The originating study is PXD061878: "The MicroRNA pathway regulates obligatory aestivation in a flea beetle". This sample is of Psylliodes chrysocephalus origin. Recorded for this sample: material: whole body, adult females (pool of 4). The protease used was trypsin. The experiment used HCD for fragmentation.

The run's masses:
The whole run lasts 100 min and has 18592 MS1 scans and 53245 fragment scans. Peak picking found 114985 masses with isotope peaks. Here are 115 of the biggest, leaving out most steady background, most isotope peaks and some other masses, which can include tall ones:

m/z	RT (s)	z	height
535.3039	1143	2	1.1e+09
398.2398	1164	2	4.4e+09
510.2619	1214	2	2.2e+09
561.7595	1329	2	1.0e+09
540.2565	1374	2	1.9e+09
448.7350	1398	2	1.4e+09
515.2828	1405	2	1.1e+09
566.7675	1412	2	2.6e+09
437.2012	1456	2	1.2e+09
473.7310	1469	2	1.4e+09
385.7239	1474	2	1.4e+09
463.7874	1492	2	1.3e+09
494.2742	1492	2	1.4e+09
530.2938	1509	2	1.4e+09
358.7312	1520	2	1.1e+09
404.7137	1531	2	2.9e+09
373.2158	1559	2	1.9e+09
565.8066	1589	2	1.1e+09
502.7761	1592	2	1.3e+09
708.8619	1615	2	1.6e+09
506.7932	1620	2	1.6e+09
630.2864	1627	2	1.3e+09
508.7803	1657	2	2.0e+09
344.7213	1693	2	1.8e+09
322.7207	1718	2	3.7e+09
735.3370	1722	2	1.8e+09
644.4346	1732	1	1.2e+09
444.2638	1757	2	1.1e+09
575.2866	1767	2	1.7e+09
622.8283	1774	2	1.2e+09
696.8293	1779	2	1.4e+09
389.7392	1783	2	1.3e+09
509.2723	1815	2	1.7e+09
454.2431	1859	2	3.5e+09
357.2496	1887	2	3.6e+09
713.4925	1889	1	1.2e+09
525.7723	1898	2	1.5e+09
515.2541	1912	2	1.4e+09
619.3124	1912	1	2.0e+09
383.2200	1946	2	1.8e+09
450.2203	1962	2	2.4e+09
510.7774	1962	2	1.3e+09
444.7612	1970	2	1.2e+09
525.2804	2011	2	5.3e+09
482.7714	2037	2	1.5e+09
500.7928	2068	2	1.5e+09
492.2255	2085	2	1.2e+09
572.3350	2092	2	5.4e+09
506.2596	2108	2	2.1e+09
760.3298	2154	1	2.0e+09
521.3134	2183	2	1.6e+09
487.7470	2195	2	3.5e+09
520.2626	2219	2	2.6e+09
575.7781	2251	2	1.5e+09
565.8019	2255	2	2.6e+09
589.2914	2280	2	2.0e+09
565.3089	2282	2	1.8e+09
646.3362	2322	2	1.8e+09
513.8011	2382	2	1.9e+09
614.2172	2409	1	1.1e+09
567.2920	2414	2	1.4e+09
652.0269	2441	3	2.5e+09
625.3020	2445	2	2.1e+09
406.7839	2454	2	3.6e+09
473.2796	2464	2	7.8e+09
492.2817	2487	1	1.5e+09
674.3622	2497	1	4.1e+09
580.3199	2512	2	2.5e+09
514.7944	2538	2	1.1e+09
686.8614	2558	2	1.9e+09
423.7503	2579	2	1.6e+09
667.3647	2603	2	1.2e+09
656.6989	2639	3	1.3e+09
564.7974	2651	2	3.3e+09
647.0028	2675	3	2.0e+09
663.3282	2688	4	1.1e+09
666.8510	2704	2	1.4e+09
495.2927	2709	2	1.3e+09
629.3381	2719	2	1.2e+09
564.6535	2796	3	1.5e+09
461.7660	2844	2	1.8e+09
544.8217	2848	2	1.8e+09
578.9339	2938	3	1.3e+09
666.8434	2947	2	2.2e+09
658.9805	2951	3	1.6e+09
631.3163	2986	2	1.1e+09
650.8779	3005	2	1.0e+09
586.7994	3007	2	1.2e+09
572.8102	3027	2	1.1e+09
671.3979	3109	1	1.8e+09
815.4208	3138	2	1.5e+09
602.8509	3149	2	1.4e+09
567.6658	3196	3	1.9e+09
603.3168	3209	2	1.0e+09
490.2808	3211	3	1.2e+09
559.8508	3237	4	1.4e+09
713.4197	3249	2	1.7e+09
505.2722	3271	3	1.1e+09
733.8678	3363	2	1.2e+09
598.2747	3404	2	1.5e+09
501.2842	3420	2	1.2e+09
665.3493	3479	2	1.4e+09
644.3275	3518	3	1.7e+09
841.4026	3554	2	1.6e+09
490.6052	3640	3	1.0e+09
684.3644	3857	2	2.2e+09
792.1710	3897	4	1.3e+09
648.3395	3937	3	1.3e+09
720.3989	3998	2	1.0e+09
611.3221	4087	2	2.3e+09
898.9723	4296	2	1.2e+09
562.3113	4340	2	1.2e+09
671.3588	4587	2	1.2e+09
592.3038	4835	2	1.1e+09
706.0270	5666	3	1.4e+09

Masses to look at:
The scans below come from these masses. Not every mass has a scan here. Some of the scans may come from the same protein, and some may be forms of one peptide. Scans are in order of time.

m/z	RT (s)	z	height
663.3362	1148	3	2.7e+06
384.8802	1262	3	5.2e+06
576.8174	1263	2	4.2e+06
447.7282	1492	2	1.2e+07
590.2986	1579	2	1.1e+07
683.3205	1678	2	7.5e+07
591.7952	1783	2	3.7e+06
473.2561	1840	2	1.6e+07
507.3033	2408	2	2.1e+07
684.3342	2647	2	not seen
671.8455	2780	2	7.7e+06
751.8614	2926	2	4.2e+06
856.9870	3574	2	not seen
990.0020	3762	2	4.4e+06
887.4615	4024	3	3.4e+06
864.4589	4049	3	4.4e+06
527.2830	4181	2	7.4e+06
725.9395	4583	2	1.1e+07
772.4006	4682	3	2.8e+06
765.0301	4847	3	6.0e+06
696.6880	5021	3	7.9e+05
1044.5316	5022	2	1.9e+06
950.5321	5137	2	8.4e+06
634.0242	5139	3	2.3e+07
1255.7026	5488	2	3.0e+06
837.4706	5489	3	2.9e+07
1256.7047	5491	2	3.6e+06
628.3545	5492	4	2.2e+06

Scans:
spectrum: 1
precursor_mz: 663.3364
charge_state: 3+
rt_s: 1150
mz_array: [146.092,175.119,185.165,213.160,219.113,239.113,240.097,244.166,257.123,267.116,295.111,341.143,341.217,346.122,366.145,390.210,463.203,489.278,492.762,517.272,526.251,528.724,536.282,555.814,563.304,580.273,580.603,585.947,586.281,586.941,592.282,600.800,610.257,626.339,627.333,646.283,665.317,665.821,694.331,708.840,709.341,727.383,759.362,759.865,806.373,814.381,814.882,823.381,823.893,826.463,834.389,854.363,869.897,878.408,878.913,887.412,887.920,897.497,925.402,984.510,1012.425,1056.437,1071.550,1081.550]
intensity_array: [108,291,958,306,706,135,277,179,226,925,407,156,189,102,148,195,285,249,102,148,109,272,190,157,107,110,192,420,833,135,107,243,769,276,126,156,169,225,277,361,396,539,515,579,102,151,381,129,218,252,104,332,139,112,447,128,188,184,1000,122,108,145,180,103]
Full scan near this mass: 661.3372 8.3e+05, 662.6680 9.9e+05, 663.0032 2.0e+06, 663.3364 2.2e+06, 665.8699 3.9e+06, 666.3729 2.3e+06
Annotated peaks: 175.119 [y1], 390.210 [y3], 489.278 [y4], 626.339 [y5], 727.383 [y6], 826.463 [y7], 897.497 [y8], 984.510 [y9], 492.762 [y9(2+)], 1071.550 [y10], 536.282 [y10(2+)], 600.800 [y11(2+)], 665.317 [y12(2+)], 708.840 [y13(2+)], 759.362 [y14(2+)], 823.381 [y15(2+)], 887.412 [y16(2+)], 213.160 [b2], 341.217 [b3], 592.282 [y11-NH3(2+)], 814.381 [y15-H2O(2+)], 814.882 [y15-NH3(2+)], 878.408 [y16-H2O(2+)], 878.913 [y16-NH3(2+)], 185.165 [a2], 346.122 [int. SEE], 665.821 [y12(2+) 13C], 709.341 [y13(2+) 13C], 759.865 [y14(2+) 13C], 887.920 [y16(2+) 13C]
Suggested sequence: LVQQTSEESSAVTHVQSR at M+2
Confidence in the match: 99%
From: Ig-like domain-containing protein (PSYICH_LOCUS13317, A0A9P0D3B4)

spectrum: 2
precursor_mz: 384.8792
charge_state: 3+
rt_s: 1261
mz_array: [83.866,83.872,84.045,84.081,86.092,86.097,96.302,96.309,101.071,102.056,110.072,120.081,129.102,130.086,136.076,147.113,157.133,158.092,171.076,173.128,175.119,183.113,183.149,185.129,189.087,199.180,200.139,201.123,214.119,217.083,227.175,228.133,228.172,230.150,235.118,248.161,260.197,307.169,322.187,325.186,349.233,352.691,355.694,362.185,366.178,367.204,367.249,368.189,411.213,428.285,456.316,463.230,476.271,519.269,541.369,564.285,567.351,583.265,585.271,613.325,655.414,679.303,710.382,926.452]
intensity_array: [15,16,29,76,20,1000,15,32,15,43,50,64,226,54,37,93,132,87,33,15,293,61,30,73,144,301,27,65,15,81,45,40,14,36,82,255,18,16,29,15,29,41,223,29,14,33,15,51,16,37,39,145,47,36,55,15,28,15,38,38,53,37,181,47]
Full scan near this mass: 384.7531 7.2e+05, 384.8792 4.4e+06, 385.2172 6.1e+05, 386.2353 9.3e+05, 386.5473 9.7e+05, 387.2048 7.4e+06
Annotated peaks: 147.113 [y1], 248.161 [y2], 476.271 [y4], 613.325 [y5], 307.169 [y5(2+)], 710.382 [y6], 355.694 [y6(2+)], 926.452 [y8], 227.175 [b2], 129.102 [y1-H2O], 130.086 [y1-NH3], 230.150 [y2-H2O], 411.213 [y7-H2O(2+)], 199.180 [a2], 173.128 [int. IS-CO], 183.113 [int. IS-H2O], 189.087 [int. SE-CO], 201.123 [int. IS], 217.083 [int. SE], 235.118 [int. PH], 366.178 [int. HLD], 463.230 [int. PHLD], 84.045 [Imm-E-H2O], 84.081 [Imm-K-NH3], 86.097 [Imm-L/I], 102.056 [Imm-E], 110.072 [Imm-H]
Suggested sequence: IISEPHLDTK
Confidence in the match: 90%
From: Ig-like domain-containing protein (PSYICH_LOCUS13317, A0A9P0D3B4)

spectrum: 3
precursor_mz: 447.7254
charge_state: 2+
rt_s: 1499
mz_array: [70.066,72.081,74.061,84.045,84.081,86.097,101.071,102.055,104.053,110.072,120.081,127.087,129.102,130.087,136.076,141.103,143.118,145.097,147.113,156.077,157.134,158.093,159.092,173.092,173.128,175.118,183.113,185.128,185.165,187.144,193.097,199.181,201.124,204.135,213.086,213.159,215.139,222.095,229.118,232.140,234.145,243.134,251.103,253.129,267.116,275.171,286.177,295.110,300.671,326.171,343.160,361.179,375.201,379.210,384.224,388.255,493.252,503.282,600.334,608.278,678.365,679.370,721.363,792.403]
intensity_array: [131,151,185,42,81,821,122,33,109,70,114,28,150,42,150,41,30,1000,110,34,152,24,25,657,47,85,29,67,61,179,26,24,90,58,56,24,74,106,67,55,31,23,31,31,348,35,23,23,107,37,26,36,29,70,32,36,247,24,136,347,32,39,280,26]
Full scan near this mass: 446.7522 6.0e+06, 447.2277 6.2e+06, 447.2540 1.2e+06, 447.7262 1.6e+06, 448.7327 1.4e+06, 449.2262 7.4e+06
Annotated peaks: 147.113 [y1], 204.135 [y2], 275.171 [y3], 388.255 [y4], 503.282 [y5], 600.334 [y6], 300.671 [y6(2+)], 295.110 [b2], 129.102 [y1-H2O], 130.087 [y1-NH3], 267.116 [a2], 326.171 [int. PDI], 70.066 [Imm-P], 84.081 [Imm-K-NH3], 86.097 [Imm-L/I], 104.053 [Imm-M], 136.076 [Imm-Y]
Suggested sequence: MYPDIAGK
Confidence in the match: 90%
From: Polyadenylate-binding protein (PSYICH_LOCUS9933, A0A9P0GGU6)

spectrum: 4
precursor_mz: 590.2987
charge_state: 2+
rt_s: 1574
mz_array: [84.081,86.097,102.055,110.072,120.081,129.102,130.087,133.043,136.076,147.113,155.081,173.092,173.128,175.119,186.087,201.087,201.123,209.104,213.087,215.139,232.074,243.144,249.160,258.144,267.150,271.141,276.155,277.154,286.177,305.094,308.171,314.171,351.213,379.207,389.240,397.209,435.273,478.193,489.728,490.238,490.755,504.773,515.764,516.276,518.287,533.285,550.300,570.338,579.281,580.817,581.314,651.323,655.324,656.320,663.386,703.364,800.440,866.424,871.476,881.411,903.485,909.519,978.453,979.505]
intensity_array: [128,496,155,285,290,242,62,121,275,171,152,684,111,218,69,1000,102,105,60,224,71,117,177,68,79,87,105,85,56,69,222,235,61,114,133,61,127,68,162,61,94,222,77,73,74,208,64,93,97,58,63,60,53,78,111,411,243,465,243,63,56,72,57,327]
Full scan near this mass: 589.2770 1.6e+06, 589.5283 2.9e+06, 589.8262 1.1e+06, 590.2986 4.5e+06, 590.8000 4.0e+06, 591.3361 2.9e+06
Annotated peaks: 147.113 [y1], 276.155 [y2], 389.240 [y3], 518.287 [y4], 703.364 [y6], 866.424 [y7], 979.505 [y8], 201.087 [b2], 314.171 [b3], 129.102 [y1-H2O], 130.087 [y1-NH3], 258.144 [y2-H2O], 173.092 [a2], 286.177 [a3], 186.087 [int. NA], 249.160 [int. LY-CO], 277.154 [int. LY], 478.193 [int. YNAE], 84.081 [Imm-K-NH3], 86.097 [Imm-L/I], 102.055 [Imm-E], 136.076 [Imm-Y]
Suggested sequence: AELYNAEIEK
Confidence in the match: 98%
From: Ig-like domain-containing protein (PSYICH_LOCUS13317, A0A9P0D3B4)

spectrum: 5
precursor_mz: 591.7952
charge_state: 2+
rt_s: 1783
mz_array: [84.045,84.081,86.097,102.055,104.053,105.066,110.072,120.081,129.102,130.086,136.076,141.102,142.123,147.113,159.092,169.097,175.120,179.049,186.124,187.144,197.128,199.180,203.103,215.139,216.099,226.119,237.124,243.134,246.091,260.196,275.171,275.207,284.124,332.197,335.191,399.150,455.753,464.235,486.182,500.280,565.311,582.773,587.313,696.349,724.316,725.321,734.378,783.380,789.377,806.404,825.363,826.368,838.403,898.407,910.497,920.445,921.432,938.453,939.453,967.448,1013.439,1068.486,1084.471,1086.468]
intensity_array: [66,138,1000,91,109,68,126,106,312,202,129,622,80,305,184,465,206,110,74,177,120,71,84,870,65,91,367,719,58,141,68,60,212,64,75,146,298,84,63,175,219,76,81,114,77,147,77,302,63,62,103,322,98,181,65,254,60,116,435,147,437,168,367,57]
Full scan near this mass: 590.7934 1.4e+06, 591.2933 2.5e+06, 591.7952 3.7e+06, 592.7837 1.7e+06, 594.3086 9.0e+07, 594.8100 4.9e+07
Annotated peaks: 147.113 [y1], 335.191 [y3], 464.235 [y4], 724.316 [y6], 825.363 [y7], 938.453 [y8], 243.134 [b2], 129.102 [y1-H2O], 130.086 [y1-NH3], 920.445 [y8-H2O], 921.432 [y8-NH3], 215.139 [a2], 84.045 [Imm-E-H2O], 84.081 [Imm-K-NH3], 86.097 [Imm-L/I], 102.055 [Imm-E], 104.053 [Imm-M], 725.321 [y6 13C], 826.368 [y7 13C], 939.453 [y8 13C]
Suggested sequence: LELTMEESTK at M+2
Confidence in the match: 99%
From: Ig-like domain-containing protein (PSYICH_LOCUS13317, A0A9P0D3B4)

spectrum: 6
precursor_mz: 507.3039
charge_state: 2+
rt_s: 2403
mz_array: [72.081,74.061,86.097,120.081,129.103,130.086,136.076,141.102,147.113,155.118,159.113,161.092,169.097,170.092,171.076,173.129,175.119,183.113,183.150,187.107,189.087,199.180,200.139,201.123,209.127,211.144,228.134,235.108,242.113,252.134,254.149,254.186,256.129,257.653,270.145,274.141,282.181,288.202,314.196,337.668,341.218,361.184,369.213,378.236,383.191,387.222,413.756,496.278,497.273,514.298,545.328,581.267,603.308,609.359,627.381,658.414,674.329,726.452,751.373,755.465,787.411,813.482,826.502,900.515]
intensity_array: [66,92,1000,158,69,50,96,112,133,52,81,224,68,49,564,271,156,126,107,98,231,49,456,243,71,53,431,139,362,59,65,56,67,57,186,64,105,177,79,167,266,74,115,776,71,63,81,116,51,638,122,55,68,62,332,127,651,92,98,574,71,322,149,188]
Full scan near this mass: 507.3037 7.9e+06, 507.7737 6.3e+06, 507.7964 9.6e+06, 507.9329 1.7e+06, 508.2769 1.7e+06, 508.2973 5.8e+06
Annotated peaks: 175.119 [y1], 288.202 [y2], 514.298 [y4], 257.653 [y4(2+)], 627.381 [y5], 314.196 [y5(2+)], 726.452 [y6], 813.482 [y7], 900.515 [y8], 201.123 [b2], 387.222 [b4], 497.273 [y4-NH3], 183.113 [b2-H2O], 270.145 [b3-H2O], 369.213 [b4-H2O], 173.129 [a2], 256.129 [int. SSV-H2O], 274.141 [int. SSV], 72.081 [Imm-V], 86.097 [Imm-L/I]
Suggested sequence: LSSVLPEIR
Confidence in the match: 99%
From: Ig-like domain-containing protein (PSYICH_LOCUS13317, A0A9P0D3B4)
Further peaks fit a co-eluting peptide: TSAPLGDLIK, 2+, precursor 507.80. Ions: 147.113 [y1], 189.087 [b2], 545.328 [y5], 658.414 [y6], 755.465 [y7], 826.502 [y8]

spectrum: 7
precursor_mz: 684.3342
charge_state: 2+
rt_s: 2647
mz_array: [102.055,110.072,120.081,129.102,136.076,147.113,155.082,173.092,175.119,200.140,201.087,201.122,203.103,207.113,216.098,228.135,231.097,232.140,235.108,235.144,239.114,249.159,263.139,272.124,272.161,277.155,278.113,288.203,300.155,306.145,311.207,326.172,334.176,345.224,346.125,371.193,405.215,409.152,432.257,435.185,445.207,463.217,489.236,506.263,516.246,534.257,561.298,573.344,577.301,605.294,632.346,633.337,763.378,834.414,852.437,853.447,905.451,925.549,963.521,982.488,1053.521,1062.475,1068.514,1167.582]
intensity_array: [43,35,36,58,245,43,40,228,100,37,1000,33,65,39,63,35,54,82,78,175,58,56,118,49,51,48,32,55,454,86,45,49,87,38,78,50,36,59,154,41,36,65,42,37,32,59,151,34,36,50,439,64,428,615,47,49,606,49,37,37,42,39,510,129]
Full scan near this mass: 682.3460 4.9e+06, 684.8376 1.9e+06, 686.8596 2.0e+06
Annotated peaks: 175.119 [y1], 232.140 [y2], 345.224 [y3], 432.257 [y4], 561.298 [y5], 763.378 [y7], 834.414 [y8], 905.451 [y9], 1068.514 [y10], 1167.582 [y11], 201.087 [b2], 300.155 [b3], 463.217 [b4], 534.257 [b5], 605.294 [b6], 445.207 [b4-H2O], 516.246 [b5-H2O], 173.092 [a2], 272.161 [a3], 506.263 [a5], 577.301 [a6], 201.122 [int. SL], 207.113 [int. YA-CO], 235.108 [int. YA], 235.144 [int. VY-CO], 263.139 [int. VY], 306.145 [int. YAA], 334.176 [int. VYA], 405.215 [int. VYAA], 102.055 [Imm-E], 136.076 [Imm-Y]
Suggested sequence: AEVYAAMAESLGR
Confidence in the match: 99%
From: Ig-like domain-containing protein (PSYICH_LOCUS13317, A0A9P0D3B4)

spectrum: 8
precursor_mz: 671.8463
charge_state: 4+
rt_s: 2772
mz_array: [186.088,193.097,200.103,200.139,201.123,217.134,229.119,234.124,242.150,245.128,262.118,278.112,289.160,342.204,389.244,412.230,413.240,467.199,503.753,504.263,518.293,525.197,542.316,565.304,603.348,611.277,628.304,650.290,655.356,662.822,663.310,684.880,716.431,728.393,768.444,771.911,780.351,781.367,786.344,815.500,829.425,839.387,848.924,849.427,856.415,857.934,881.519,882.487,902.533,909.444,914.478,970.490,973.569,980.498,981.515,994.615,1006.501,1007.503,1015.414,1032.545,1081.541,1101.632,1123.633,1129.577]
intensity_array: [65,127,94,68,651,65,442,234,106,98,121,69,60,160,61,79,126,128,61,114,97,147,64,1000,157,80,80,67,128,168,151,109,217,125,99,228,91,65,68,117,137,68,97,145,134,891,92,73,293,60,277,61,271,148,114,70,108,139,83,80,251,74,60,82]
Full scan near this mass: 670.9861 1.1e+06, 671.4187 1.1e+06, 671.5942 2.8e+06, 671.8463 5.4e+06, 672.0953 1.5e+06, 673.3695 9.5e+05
Annotated peaks: 518.293 [y4], 655.356 [y5], 768.444 [y6], 881.519 [y7], 994.615 [y8], 1123.633 [y9], 684.880 [y12(2+)], 728.393 [y13(2+)], 771.911 [y14(2+)], 829.425 [y15(2+)], 857.934 [y16(2+)], 914.478 [y17(2+)], 229.119 [b2], 342.204 [b3], 413.240 [b4], 856.415 [b8], 848.924 [y16-H2O(2+)], 849.427 [y16-NH3(2+)], 839.387 [b8-NH3], 201.123 [a2], 186.088 [int. AN], 242.150 [int. QL]
Suggested sequence: DLLANSNQLGDSSSSAELLLHENKK at M+1
Confidence in the match: 99%
From: Ig-like domain-containing protein (PSYICH_LOCUS13317, A0A9P0D3B4)

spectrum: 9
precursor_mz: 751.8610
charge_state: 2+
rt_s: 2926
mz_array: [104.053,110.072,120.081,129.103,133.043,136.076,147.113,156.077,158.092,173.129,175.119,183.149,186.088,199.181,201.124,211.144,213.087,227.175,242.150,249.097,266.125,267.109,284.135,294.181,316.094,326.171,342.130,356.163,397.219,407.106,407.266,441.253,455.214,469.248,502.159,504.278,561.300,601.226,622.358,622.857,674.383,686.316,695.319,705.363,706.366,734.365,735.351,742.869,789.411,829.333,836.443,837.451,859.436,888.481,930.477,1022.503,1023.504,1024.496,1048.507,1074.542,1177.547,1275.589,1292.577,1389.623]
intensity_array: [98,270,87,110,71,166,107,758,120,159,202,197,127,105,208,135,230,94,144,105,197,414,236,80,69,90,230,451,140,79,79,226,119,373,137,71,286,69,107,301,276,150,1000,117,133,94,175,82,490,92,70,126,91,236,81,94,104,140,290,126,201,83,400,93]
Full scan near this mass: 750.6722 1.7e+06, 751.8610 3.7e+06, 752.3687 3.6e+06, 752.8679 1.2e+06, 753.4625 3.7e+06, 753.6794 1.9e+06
Annotated peaks: 175.119 [y1], 504.278 [y4], 561.300 [y5], 674.383 [y6], 789.411 [y7], 888.481 [y8], 1048.507 [y9], 1177.547 [y10], 1292.577 [y11], 1389.623 [y12], 695.319 [y12(2+)], 211.144 [b2], 326.171 [b3], 455.214 [b4], 829.333 [b7], 158.092 [y1-NH3], 686.316 [y12-H2O(2+)], 183.149 [a2], 342.130 [int. PDE], 502.159 [int. PDEC[Carbamidomethyl]], 601.226 [int. PDEC[Carbamidomethyl]V], 133.043 [Imm-C(cam)]
Suggested sequence: LPDEC[Carbamidomethyl]VDLGSLER
Confidence in the match: 99%
From: Disease resistance R13L4/SHOC-2-like LRR domain-containing protein (PSYICH_LOCUS9875, A0A9P0GH71)

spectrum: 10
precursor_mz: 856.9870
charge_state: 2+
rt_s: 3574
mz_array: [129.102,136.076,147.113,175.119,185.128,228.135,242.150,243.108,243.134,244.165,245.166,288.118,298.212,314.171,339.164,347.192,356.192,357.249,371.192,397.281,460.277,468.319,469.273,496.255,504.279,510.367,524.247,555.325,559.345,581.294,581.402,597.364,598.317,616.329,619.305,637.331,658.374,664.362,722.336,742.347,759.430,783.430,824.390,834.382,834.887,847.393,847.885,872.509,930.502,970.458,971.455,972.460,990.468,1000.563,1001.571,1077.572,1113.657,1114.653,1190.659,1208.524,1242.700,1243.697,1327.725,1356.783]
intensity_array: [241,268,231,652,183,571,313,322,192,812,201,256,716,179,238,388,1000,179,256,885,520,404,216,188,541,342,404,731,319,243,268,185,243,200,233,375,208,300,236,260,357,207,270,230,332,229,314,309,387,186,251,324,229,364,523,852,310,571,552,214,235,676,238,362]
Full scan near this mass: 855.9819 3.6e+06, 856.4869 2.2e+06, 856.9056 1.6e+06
Annotated peaks: 147.113 [y1], 244.165 [y2], 357.249 [y3], 658.374 [y6], 759.430 [y7], 872.509 [y8], 1000.563 [y9], 1113.657 [y10], 1242.700 [y11], 228.135 [b2], 356.192 [b3], 469.273 [b4], 598.317 [b5], 129.102 [y1-H2O], 339.164 [b3-NH3], 581.294 [b5-NH3], 371.192 [int. QLE], 1001.571 [y9 13C], 1114.653 [y10 13C], 1243.697 [y11 13C]
Suggested sequence: LNQLEIQLTATELPK at M+2
Confidence in the match: 99%
From: Ig-like domain-containing protein (PSYICH_LOCUS13317, A0A9P0D3B4)

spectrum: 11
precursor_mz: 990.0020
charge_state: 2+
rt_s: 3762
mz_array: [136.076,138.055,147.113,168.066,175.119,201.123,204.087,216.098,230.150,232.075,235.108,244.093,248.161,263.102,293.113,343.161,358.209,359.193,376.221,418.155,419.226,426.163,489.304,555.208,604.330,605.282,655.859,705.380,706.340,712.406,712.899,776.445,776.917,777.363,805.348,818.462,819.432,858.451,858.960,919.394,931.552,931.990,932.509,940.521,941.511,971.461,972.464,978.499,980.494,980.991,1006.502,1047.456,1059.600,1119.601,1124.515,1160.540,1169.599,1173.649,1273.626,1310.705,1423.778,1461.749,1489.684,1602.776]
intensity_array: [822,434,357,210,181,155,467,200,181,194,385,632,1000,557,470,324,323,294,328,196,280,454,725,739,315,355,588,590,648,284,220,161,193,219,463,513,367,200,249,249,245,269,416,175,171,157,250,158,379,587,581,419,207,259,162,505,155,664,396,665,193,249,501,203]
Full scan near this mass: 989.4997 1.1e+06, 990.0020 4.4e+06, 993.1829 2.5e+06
Annotated peaks: 147.113 [y1], 248.161 [y2], 376.221 [y3], 489.304 [y4], 604.330 [y5], 705.380 [y6], 818.462 [y7], 931.552 [y8], 1059.600 [y9], 1173.649 [y10], 1310.705 [y11], 655.859 [y11(2+)], 1423.778 [y12], 712.406 [y12(2+)], 776.917 [y13(2+)], 858.451 [y14(2+)], 931.990 [y15(2+)], 263.102 [b2], 426.163 [b3], 555.208 [b4], 805.348 [b6], 919.394 [b7], 1047.456 [b8], 1160.540 [b9], 1273.626 [b10], 1489.684 [b12], 1602.776 [b13], 230.150 [y2-H2O], 358.209 [y3-H2O], 359.193 [y3-NH3], 235.108 [a2], 980.494 [p-H2O(2+)], 980.991 [p-NH3(2+)], 293.113 [int. YE], 136.076 [Imm-Y], 858.960 [y14(2+) 13C]
Suggested sequence: DFYELHNQLLTDLQTK at M+1
Confidence in the match: 99%
From: Ig-like domain-containing protein (PSYICH_LOCUS13317, A0A9P0D3B4)

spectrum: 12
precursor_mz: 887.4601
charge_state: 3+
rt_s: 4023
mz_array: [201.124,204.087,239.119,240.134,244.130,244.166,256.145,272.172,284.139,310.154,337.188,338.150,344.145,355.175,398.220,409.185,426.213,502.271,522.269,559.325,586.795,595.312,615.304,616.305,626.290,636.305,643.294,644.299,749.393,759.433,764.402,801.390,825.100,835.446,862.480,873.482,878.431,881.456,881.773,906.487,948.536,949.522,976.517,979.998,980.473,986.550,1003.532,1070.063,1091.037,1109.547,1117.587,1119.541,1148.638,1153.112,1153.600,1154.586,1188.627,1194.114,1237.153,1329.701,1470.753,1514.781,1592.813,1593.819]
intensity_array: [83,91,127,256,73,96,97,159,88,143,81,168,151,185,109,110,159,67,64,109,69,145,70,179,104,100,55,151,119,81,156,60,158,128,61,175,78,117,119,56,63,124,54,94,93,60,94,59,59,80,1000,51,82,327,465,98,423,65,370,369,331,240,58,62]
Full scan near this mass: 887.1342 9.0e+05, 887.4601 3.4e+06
Annotated peaks: 522.269 [y4], 636.305 [y5], 749.393 [y6], 862.480 [y7], 949.522 [y8], 1470.753 [y13], 976.517 [y17(2+)], 1117.587 [y20(2+)], 1153.112 [y21(2+)], 1188.627 [y22(2+)], 1237.153 [y23(2+)], 825.100 [y23(3+)], 284.139 [b2], 355.175 [b3], 426.213 [b4], 595.312 [b11(2+)], 586.795 [b11-NH3(2+)], 615.304 [b12-NH3(2+)], 1003.532 [b19-H2O(2+)], 256.145 [a2], 398.220 [a4], 881.456 [p-NH3(3+)], 201.124 [int. SL], 240.134 [int. PAA], 337.188 [int. PAAP]
Suggested sequence: WPAAPNAIRPN[Deamidated]GTYSLSLLNSPYR at M+1
Confidence in the match: 90%
From: Polyadenylate-binding protein (PSYICH_LOCUS9933, A0A9P0GGU6)

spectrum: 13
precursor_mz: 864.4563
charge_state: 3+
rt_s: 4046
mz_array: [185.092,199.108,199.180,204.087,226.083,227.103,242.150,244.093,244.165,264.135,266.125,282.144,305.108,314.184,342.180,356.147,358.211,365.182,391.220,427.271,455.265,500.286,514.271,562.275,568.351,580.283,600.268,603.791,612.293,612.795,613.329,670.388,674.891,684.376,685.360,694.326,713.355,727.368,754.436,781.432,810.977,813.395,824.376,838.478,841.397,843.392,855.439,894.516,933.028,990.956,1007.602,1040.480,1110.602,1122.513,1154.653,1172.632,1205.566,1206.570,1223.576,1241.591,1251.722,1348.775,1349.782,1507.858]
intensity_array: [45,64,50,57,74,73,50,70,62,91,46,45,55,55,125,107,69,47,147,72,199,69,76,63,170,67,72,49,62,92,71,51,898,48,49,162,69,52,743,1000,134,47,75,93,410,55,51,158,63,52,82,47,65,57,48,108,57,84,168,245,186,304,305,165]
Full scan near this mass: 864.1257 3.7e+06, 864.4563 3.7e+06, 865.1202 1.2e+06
Annotated peaks: 514.271 [y5], 684.376 [y7], 781.432 [y8], 391.220 [y8(2+)], 894.516 [y9], 1007.602 [y10], 1251.722 [y12], 1348.775 [y13], 674.891 [y13(2+)], 266.125 [b2], 580.283 [b5], 694.326 [b6], 841.397 [b7], 1241.591 [b11], 562.275 [b5-H2O], 824.376 [b7-NH3], 1223.576 [b11-H2O], 612.293 [b11-H2O(2+)], 199.108 [int. PT], 342.180 [int. PPF], 358.211 [int. PFL], 455.265 [int. PPFL], 568.351 [int. PPFLI], 612.795 [b11-H2O(2+) 13C], 1349.782 [y13 13C]
Suggested sequence: HQNSINFPTTTPPFLIPAVGQGPR at M+2
Confidence in the match: 99%
From: Polyadenylate-binding protein (PSYICH_LOCUS9933, A0A9P0GGU6)

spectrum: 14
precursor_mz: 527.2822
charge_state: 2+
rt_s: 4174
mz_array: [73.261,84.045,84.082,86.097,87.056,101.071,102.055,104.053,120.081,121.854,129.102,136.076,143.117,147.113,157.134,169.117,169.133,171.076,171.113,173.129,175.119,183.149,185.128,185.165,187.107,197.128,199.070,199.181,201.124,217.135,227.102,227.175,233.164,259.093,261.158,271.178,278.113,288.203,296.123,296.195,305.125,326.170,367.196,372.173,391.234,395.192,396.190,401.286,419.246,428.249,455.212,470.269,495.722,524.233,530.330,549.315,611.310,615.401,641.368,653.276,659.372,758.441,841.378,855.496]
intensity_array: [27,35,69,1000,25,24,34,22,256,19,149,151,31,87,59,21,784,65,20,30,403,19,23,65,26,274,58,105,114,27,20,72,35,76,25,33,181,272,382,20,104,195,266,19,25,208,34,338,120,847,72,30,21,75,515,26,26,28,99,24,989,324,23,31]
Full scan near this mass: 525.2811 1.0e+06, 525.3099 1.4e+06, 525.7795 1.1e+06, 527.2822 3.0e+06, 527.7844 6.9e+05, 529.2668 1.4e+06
Annotated peaks: 175.119 [y1], 288.203 [y2], 401.286 [y3], 530.330 [y4], 659.372 [y5], 758.441 [y6], 855.496 [y7], 428.249 [y7(2+)], 199.070 [b2], 296.123 [b3], 395.192 [b4], 524.233 [b5], 653.276 [b6], 271.178 [y2-NH3], 419.246 [y7-H2O(2+)], 278.113 [b3-H2O], 84.045 [a1], 171.076 [a2], 367.196 [a4], 169.133 [int. PV-CO], 197.128 [int. PV], 199.181 [int. LL-CO], 227.175 [int. LL], 259.093 [int. EE], 326.170 [int. PVE], 372.173 [int. EEL], 455.212 [int. PVEE], 86.097 [Imm-L/I], 101.071 [Imm-Q], 102.055 [Imm-E]
Suggested sequence: [Gln->pyro-Glu]-QSPVEELLR
Confidence in the match: 99%
From: Ig-like domain-containing protein (PSYICH_LOCUS13317, A0A9P0D3B4)

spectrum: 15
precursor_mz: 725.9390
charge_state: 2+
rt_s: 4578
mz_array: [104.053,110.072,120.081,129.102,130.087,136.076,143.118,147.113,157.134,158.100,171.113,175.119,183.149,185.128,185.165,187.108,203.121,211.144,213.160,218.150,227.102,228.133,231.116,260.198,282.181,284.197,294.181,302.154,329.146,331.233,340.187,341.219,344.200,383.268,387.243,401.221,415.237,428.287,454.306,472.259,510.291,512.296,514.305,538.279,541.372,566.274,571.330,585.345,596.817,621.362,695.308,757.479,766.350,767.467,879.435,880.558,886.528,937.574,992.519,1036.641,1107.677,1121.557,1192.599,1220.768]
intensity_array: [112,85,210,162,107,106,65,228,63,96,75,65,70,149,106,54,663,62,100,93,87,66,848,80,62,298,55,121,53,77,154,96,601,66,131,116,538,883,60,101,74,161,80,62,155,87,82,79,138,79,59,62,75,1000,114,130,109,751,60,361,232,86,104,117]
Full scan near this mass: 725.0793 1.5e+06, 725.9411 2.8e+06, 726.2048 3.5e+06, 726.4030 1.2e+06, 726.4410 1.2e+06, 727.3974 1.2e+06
Annotated peaks: 147.113 [y1], 218.150 [y2], 331.233 [y3], 428.287 [y4], 541.372 [y5], 767.467 [y7], 880.558 [y8], 937.574 [y9], 1036.641 [y10], 1107.677 [y11], 1220.768 [y12], 231.116 [b2], 344.200 [b3], 415.237 [b4], 514.305 [b5], 571.330 [b6], 129.102 [y1-H2O], 130.087 [y1-NH3], 203.121 [a2], 387.243 [a4], 143.118 [int. AV-CO], 157.134 [int. LA-CO], 171.113 [int. AV], 183.149 [int. LP-CO], 185.128 [int. LA], 185.165 [int. VL-CO], 211.144 [int. LP], 213.160 [int. VL], 227.102 [int. PE], 228.133 [int. AVG], 282.181 [int. PLA], 284.197 [int. VLA], 340.187 [int. LPE], 341.219 [int. LAVG], 383.268 [int. VLAV], 621.362 [int. PELPLA], 104.053 [Imm-M]
Suggested sequence: MVLAVGLPELPLAK
Confidence in the match: 99%
From: Ig-like domain-containing protein (PSYICH_LOCUS13317, A0A9P0D3B4)

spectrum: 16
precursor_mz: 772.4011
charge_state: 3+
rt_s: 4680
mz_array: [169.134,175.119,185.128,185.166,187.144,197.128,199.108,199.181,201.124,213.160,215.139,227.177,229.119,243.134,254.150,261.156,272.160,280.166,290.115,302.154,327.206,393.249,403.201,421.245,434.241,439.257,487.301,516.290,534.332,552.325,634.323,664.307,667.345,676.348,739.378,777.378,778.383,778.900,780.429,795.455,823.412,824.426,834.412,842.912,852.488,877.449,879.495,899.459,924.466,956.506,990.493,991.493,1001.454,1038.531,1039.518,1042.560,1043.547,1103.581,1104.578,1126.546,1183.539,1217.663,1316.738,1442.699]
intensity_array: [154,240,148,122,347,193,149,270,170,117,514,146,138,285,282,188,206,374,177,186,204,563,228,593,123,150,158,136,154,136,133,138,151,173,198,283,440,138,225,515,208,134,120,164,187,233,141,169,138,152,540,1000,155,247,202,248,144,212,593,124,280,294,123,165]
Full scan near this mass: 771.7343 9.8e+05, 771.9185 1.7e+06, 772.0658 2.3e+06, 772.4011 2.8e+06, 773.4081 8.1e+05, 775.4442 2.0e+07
Annotated peaks: 261.156 [y2], 634.323 [y5], 1442.699 [y12], 778.383 [y13(2+)], 842.912 [y14(2+)], 899.459 [y15(2+)], 215.139 [b2], 272.160 [b3], 403.201 [b4], 516.290 [b5], 834.412 [y14-NH3(2+)], 197.128 [b2-H2O], 254.150 [b3-H2O], 187.144 [a2], 290.115 [int. TGM], 302.154 [int. GML]
Suggested sequence: ITGMLLEIDNSELIHMIENK at M+2
Confidence in the match: 90%
From: Polyadenylate-binding protein (PSYICH_LOCUS9933, A0A9P0GGU6)

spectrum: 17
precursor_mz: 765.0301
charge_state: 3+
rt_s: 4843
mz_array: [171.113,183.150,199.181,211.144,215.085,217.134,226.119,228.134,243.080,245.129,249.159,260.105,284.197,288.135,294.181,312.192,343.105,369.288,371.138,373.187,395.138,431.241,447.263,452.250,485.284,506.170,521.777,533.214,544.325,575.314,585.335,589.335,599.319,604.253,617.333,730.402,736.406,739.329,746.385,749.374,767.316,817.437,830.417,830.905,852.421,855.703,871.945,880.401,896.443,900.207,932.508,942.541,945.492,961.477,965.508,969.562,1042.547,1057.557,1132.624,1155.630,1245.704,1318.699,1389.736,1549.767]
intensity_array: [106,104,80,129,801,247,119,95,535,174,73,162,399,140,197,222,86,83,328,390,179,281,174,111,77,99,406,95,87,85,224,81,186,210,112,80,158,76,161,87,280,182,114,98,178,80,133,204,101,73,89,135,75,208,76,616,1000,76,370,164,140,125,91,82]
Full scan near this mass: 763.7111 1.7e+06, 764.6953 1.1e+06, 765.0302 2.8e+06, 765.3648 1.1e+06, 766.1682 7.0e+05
Annotated peaks: no ion series assigned
Suggested sequence: no peptide assigned

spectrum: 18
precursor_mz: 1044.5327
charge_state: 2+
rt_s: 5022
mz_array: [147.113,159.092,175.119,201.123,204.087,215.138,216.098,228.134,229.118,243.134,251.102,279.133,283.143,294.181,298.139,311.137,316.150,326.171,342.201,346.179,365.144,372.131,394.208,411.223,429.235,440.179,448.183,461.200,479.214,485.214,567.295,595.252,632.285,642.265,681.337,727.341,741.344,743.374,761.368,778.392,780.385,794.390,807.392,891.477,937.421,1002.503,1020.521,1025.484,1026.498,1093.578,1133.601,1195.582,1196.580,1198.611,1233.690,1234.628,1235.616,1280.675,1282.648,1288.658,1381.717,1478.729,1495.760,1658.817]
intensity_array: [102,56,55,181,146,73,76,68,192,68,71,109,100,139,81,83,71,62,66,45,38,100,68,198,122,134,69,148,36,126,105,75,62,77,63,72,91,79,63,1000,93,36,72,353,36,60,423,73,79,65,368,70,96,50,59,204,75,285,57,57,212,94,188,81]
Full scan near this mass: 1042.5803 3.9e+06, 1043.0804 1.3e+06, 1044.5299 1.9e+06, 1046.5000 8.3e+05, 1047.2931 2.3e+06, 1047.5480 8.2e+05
Annotated peaks: 147.113 [y1], 294.181 [y2], 567.295 [y4], 681.337 [y5], 778.392 [y6], 891.477 [y7], 1020.521 [y8], 1133.601 [y9], 1280.675 [y10], 1381.717 [y11], 1495.760 [y12], 1658.817 [y13], 229.118 [b2], 342.201 [b3], 429.235 [b4], 807.392 [b7], 1196.580 [b10], 761.368 [y6-NH3], 1002.503 [y8-H2O], 1478.729 [y12-NH3], 411.223 [b4-H2O], 937.421 [b8-NH3], 201.123 [a2], 215.138 [int. IE-CO], 216.098 [int. NT], 243.134 [int. IE], 251.102 [int. SY], 298.139 [int. DIS-H2O], 316.150 [int. DIS], 365.144 [int. SYN], 372.131 [int. PNC[Carbamidomethyl]], 479.214 [int. DISY], 485.214 [int. LPNC[Carbamidomethyl]], 632.285 [int. PNC[Carbamidomethyl]IF]
Suggested sequence: LDISYNTFIELPNC[Carbamidomethyl]IFK at M+1
Confidence in the match: 99%
From: Disease resistance R13L4/SHOC-2-like LRR domain-containing protein (PSYICH_LOCUS9875, A0A9P0GH71)

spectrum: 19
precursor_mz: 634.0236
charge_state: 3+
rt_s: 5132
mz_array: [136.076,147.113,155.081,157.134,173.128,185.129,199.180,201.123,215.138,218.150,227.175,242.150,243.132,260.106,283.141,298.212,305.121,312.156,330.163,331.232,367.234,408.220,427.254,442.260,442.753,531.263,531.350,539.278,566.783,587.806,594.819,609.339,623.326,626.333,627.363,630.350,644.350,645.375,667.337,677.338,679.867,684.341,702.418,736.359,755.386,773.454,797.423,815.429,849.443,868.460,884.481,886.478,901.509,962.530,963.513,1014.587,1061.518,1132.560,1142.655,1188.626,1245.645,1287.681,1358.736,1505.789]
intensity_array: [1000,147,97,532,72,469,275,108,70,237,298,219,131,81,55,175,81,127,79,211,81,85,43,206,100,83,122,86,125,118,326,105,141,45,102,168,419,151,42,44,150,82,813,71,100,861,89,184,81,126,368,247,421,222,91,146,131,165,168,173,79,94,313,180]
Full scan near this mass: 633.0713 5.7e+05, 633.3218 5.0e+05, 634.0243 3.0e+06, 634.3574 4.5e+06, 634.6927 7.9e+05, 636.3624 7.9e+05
Annotated peaks: 147.113 [y1], 218.150 [y2], 331.232 [y3], 531.350 [y5], 702.418 [y7], 773.454 [y8], 901.509 [y9], 1014.587 [y10], 1142.655 [y12], 185.129 [b2], 298.212 [b3], 427.254 [b4], 627.363 [b6], 815.429 [b8], 886.478 [b9], 201.123 [y2-NH3], 884.481 [y9-NH3], 442.260 [y9-H2O(2+)], 442.753 [y9-NH3(2+)], 797.423 [b8-H2O], 868.460 [b9-H2O], 157.134 [a2], 199.180 [int. LL-CO], 215.138 [int. LE-CO], 227.175 [int. LL], 242.150 [int. LQ], 243.132 [int. LE], 260.106 [int. MGA], 312.156 [int. LES-H2O], 330.163 [int. LES]
Suggested sequence: ALLESLMGALQAGNSLLAK
Confidence in the match: 99%
From: Ig-like domain-containing protein (PSYICH_LOCUS13317, A0A9P0D3B4)

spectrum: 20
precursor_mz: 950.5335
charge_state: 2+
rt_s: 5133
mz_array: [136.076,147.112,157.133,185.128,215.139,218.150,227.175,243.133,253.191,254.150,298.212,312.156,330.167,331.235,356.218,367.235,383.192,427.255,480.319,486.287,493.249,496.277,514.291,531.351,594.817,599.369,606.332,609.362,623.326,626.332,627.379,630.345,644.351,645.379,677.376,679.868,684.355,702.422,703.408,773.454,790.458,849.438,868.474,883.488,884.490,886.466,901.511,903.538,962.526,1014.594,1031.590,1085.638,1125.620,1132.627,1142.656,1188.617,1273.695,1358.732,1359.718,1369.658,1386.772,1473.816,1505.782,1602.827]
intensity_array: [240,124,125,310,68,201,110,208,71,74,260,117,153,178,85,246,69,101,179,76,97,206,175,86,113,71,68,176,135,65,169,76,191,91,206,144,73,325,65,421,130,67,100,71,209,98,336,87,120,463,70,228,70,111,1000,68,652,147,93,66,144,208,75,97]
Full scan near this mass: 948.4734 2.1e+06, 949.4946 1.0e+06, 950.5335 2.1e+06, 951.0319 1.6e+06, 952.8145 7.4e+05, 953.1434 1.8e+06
Same neutral mass as scan 19, in a different charge state and at about the same time. Shared peaks include scan 19's y2, y3, y5, y7, y8, y9, y10 and y12.
Annotated peaks: 147.112 [y1], 218.150 [y2], 331.235 [y3], 531.351 [y5], 702.422 [y7], 773.454 [y8], 901.511 [y9], 1014.594 [y10], 1085.638 [y11], 1142.656 [y12], 1273.695 [y13], 1386.772 [y14], 1473.816 [y15], 185.128 [b2], 298.212 [b3], 427.255 [b4], 514.291 [b5], 627.379 [b6], 886.466 [b9], 883.488 [y9-H2O], 884.490 [y9-NH3], 1125.620 [y12-NH3], 496.277 [b5-H2O], 609.362 [b6-H2O], 868.474 [b9-H2O], 157.133 [a2], 215.139 [int. LE-CO], 227.175 [int. LL], 243.133 [int. LE], 312.156 [int. LES-H2O], 330.167 [int. LES], 356.218 [int. LLE]
Suggested sequence: ALLESLMGALQAGNSLLAK
Confidence in the match: 99%
From: Ig-like domain-containing protein (PSYICH_LOCUS13317, A0A9P0D3B4)

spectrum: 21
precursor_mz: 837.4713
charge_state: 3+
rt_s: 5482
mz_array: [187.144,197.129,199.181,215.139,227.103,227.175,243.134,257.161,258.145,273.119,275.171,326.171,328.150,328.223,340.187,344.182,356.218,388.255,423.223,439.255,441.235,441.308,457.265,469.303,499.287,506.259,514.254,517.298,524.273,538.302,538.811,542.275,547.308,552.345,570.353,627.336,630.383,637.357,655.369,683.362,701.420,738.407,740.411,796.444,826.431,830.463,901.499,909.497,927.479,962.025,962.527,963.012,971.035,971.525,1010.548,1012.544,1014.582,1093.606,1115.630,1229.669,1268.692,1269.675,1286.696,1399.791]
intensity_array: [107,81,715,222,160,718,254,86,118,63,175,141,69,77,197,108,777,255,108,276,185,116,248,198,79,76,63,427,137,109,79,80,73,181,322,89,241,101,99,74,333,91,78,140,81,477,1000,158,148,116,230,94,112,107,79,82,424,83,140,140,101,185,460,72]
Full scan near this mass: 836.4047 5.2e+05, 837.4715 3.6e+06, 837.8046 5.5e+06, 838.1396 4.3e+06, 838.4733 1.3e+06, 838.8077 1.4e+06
Annotated peaks: 275.171 [y2], 388.255 [y3], 517.298 [y4], 630.383 [y5], 701.420 [y6], 830.463 [y7], 901.499 [y8], 1014.582 [y9], 1115.630 [y10], 1229.669 [y11], 1286.696 [y12], 1399.791 [y13], 971.035 [y18(2+)], 227.175 [b2], 356.218 [b3], 469.303 [b4], 570.353 [b5], 796.444 [b7], 257.161 [y2-H2O], 258.145 [y2-NH3], 499.287 [y4-H2O], 1268.692 [y12-H2O], 1269.675 [y12-NH3], 962.025 [y18-H2O(2+)], 962.527 [y18-NH3(2+)], 1012.544 [y19-H2O(2+)], 552.345 [b5-H2O], 1093.606 [b10-H2O], 199.181 [a2], 328.223 [a3], 441.308 [a4], 187.144 [int. IT-CO], 197.129 [int. IT-H2O], 215.139 [int. IT], 227.103 [int. PE], 243.134 [int. LE], 273.119 [int. GNT], 326.171 [int. EIT-H2O], 328.150 [int. TPE], 340.187 [int. PEL], 344.182 [int. EIT], 441.235 [int. EITP], 457.265 [int. LEIT], 655.369 [int. PELTTL]
Suggested sequence: ILEITPELTTLGNTLAEALELQK
Confidence in the match: 99%
From: Ig-like domain-containing protein (PSYICH_LOCUS13317, A0A9P0D3B4)

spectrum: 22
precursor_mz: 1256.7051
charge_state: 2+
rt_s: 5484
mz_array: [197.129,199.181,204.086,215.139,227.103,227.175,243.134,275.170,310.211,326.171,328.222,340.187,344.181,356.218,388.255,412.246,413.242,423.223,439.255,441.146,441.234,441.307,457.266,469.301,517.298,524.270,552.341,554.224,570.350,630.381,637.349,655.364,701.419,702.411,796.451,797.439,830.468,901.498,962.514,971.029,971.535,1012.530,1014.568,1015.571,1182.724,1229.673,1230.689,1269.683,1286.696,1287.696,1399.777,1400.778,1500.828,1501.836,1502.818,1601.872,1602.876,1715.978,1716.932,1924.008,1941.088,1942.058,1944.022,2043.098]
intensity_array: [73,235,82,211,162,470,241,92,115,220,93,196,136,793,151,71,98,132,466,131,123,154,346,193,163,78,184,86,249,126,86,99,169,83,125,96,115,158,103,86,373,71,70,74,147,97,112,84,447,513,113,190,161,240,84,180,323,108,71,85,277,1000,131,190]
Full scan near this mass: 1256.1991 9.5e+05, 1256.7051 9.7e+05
Annotated peaks: 275.170 [y2], 388.255 [y3], 517.298 [y4], 630.381 [y5], 701.419 [y6], 830.468 [y7], 901.498 [y8], 1229.673 [y11], 1286.696 [y12], 1399.777 [y13], 1500.828 [y14], 1601.872 [y15], 971.029 [y18(2+)], 227.175 [b2], 356.218 [b3], 469.301 [b4], 570.350 [b5], 796.451 [b7], 962.514 [y18-NH3(2+)], 552.341 [b5-H2O], 199.181 [a2], 328.222 [a3], 441.307 [a4], 197.129 [int. IT-H2O], 215.139 [int. IT], 227.103 [int. PE], 243.134 [int. LE], 326.171 [int. EIT-H2O], 340.187 [int. PEL], 344.181 [int. EIT], 441.234 [int. EITP], 457.266 [int. LEIT], 655.364 [int. PELTTL], 971.535 [y18(2+) 13C], 1287.696 [y12 13C], 1400.778 [y13 13C], 1501.836 [y14 13C], 1602.876 [y15 13C]
Suggested sequence: ILEITPELTTLGNTLAEALELQK at M+2
Confidence in the match: 99%
From: Ig-like domain-containing protein (PSYICH_LOCUS13317, A0A9P0D3B4)

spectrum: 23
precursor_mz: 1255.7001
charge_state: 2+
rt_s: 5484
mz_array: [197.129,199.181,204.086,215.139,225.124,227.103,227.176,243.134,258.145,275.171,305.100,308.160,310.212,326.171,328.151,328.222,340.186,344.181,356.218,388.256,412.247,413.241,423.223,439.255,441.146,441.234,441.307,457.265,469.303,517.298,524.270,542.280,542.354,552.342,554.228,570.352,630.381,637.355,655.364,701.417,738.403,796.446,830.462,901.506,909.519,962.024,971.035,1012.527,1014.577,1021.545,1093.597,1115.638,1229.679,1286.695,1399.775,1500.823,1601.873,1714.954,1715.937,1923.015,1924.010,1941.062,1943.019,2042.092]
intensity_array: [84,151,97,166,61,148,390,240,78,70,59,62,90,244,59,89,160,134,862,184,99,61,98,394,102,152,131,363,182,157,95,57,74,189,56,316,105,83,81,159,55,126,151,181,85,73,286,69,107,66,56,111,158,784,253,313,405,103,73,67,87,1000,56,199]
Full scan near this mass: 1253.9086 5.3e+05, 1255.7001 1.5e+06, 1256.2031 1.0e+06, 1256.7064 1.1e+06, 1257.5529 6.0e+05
Same neutral mass as scan 21, at another charge and at about the same time. Shared peaks include that scan's y7, y8, y9, y10, y11, y12, y13 and y18(2+).
Annotated peaks: 275.171 [y2], 388.256 [y3], 517.298 [y4], 630.381 [y5], 701.417 [y6], 830.462 [y7], 901.506 [y8], 1014.577 [y9], 1115.638 [y10], 1229.679 [y11], 1286.695 [y12], 1399.775 [y13], 1500.823 [y14], 1601.873 [y15], 1714.954 [y16], 1941.062 [y18], 971.035 [y18(2+)], 2042.092 [y19], 1021.545 [y19(2+)], 227.176 [b2], 356.218 [b3], 469.303 [b4], 570.352 [b5], 796.446 [b7], 909.519 [b8], 258.145 [y2-NH3], 1923.015 [y18-H2O], 1924.010 [y18-NH3], 962.024 [y18-H2O(2+)], 552.342 [b5-H2O], 1093.597 [b10-H2O], 199.181 [a2], 328.222 [a3], 441.307 [a4], 542.354 [a5], 197.129 [int. IT-H2O], 215.139 [int. IT], 225.124 [int. LE-H2O], 227.103 [int. PE], 243.134 [int. LE], 326.171 [int. EIT-H2O], 328.151 [int. TPE], 340.186 [int. PEL], 344.181 [int. EIT], 441.234 [int. EITP], 457.265 [int. LEIT], 542.280 [int. PELTT], 655.364 [int. PELTTL]
Suggested sequence: ILEITPELTTLGNTLAEALELQK
Confidence in the match: 99%
From: Ig-like domain-containing protein (PSYICH_LOCUS13317, A0A9P0D3B4)

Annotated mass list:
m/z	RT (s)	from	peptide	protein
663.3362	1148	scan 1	LVQQTSEESSAVTHVQSR at M+2	Ig-like domain-containing protein (A0A9P0D3B4)
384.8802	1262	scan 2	IISEPHLDTK	Ig-like domain-containing protein (A0A9P0D3B4)
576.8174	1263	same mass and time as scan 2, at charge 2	IISEPHLDTK	Ig-like domain-containing protein (A0A9P0D3B4)
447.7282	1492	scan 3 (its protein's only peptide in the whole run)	MYPDIAGK	Polyadenylate-binding protein (A0A9P0GGU6) (rests on one peptide)
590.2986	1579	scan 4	AELYNAEIEK	Ig-like domain-containing protein (A0A9P0D3B4)
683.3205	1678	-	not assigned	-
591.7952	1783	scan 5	LELTMEESTK at M+2	Ig-like domain-containing protein (A0A9P0D3B4)
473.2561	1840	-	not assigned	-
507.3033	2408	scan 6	LSSVLPEIR	Ig-like domain-containing protein (A0A9P0D3B4)
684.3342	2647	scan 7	AEVYAAMAESLGR	Ig-like domain-containing protein (A0A9P0D3B4)
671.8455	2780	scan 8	DLLANSNQLGDSSSSAELLLHENKK at M+1	Ig-like domain-containing protein (A0A9P0D3B4)
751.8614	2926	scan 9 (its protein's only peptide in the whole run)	LPDEC[Carbamidomethyl]VDLGSLER	Disease resistance R13L4/SHOC-2-like LRR domain-containing protein (A0A9P0GH71) (rests on one peptide)
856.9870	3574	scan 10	LNQLEIQLTATELPK at M+2	Ig-like domain-containing protein (A0A9P0D3B4)
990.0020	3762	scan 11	DFYELHNQLLTDLQTK at M+1	Ig-like domain-containing protein (A0A9P0D3B4)
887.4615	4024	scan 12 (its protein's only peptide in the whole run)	WPAAPNAIRPN[Deamidated]GTYSLSLLNSPYR at M+1	Polyadenylate-binding protein (A0A9P0GGU6) (rests on one peptide)
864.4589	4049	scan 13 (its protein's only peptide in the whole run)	HQNSINFPTTTPPFLIPAVGQGPR at M+2	Polyadenylate-binding protein (A0A9P0GGU6) (rests on one peptide)
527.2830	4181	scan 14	[Gln->pyro-Glu]-QSPVEELLR	Ig-like domain-containing protein (A0A9P0D3B4)
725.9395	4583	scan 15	MVLAVGLPELPLAK	Ig-like domain-containing protein (A0A9P0D3B4)
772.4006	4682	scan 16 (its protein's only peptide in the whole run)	ITGMLLEIDNSELIHMIENK at M+2	Polyadenylate-binding protein (A0A9P0GGU6) (rests on one peptide)
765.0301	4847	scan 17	not assigned	-
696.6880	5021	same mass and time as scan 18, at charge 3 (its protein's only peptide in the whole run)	LDISYNTFIELPNC[Carbamidomethyl]IFK at M+1	Disease resistance R13L4/SHOC-2-like LRR domain-containing protein (A0A9P0GH71) (rests on one peptide)
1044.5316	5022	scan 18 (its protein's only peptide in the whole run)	LDISYNTFIELPNC[Carbamidomethyl]IFK at M+1	Disease resistance R13L4/SHOC-2-like LRR domain-containing protein (A0A9P0GH71) (rests on one peptide)
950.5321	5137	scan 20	ALLESLMGALQAGNSLLAK	Ig-like domain-containing protein (A0A9P0D3B4)
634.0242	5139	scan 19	ALLESLMGALQAGNSLLAK	Ig-like domain-containing protein (A0A9P0D3B4)
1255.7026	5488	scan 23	ILEITPELTTLGNTLAEALELQK	Ig-like domain-containing protein (A0A9P0D3B4)
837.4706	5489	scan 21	ILEITPELTTLGNTLAEALELQK	Ig-like domain-containing protein (A0A9P0D3B4)
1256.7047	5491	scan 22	ILEITPELTTLGNTLAEALELQK at M+2	Ig-like domain-containing protein (A0A9P0D3B4)
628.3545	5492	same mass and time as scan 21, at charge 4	ILEITPELTTLGNTLAEALELQK	Ig-like domain-containing protein (A0A9P0D3B4)

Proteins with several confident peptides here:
- Scans 1, 2, 4, 5, 6, 7, 8, 10, 11, 14, 15, 19, 20, 21, 22 and 23: 13 peptides of Ig-like domain-containing protein (PSYICH_LOCUS13317, A0A9P0D3B4). These scans cover residues 70-83, 184-206, 219-227, 240-252, 317-335, 413-437, 512-526, 639-654, 771-780, 821-830, 864-872, 888-905 and 941-950 of its 3913 residues.
- Scans 3, 12, 13 and 16: 4 peptides of Polyadenylate-binding protein (PSYICH_LOCUS9933, A0A9P0GGU6). These scans cover residues 393-416, 433-456 and 539-566 of its 595 residues.
- Scans 9 and 18: 2 peptides of Disease resistance R13L4/SHOC-2-like LRR domain-containing protein (PSYICH_LOCUS9875, A0A9P0GH71). These scans cover residues 114-143 of its 212 residues.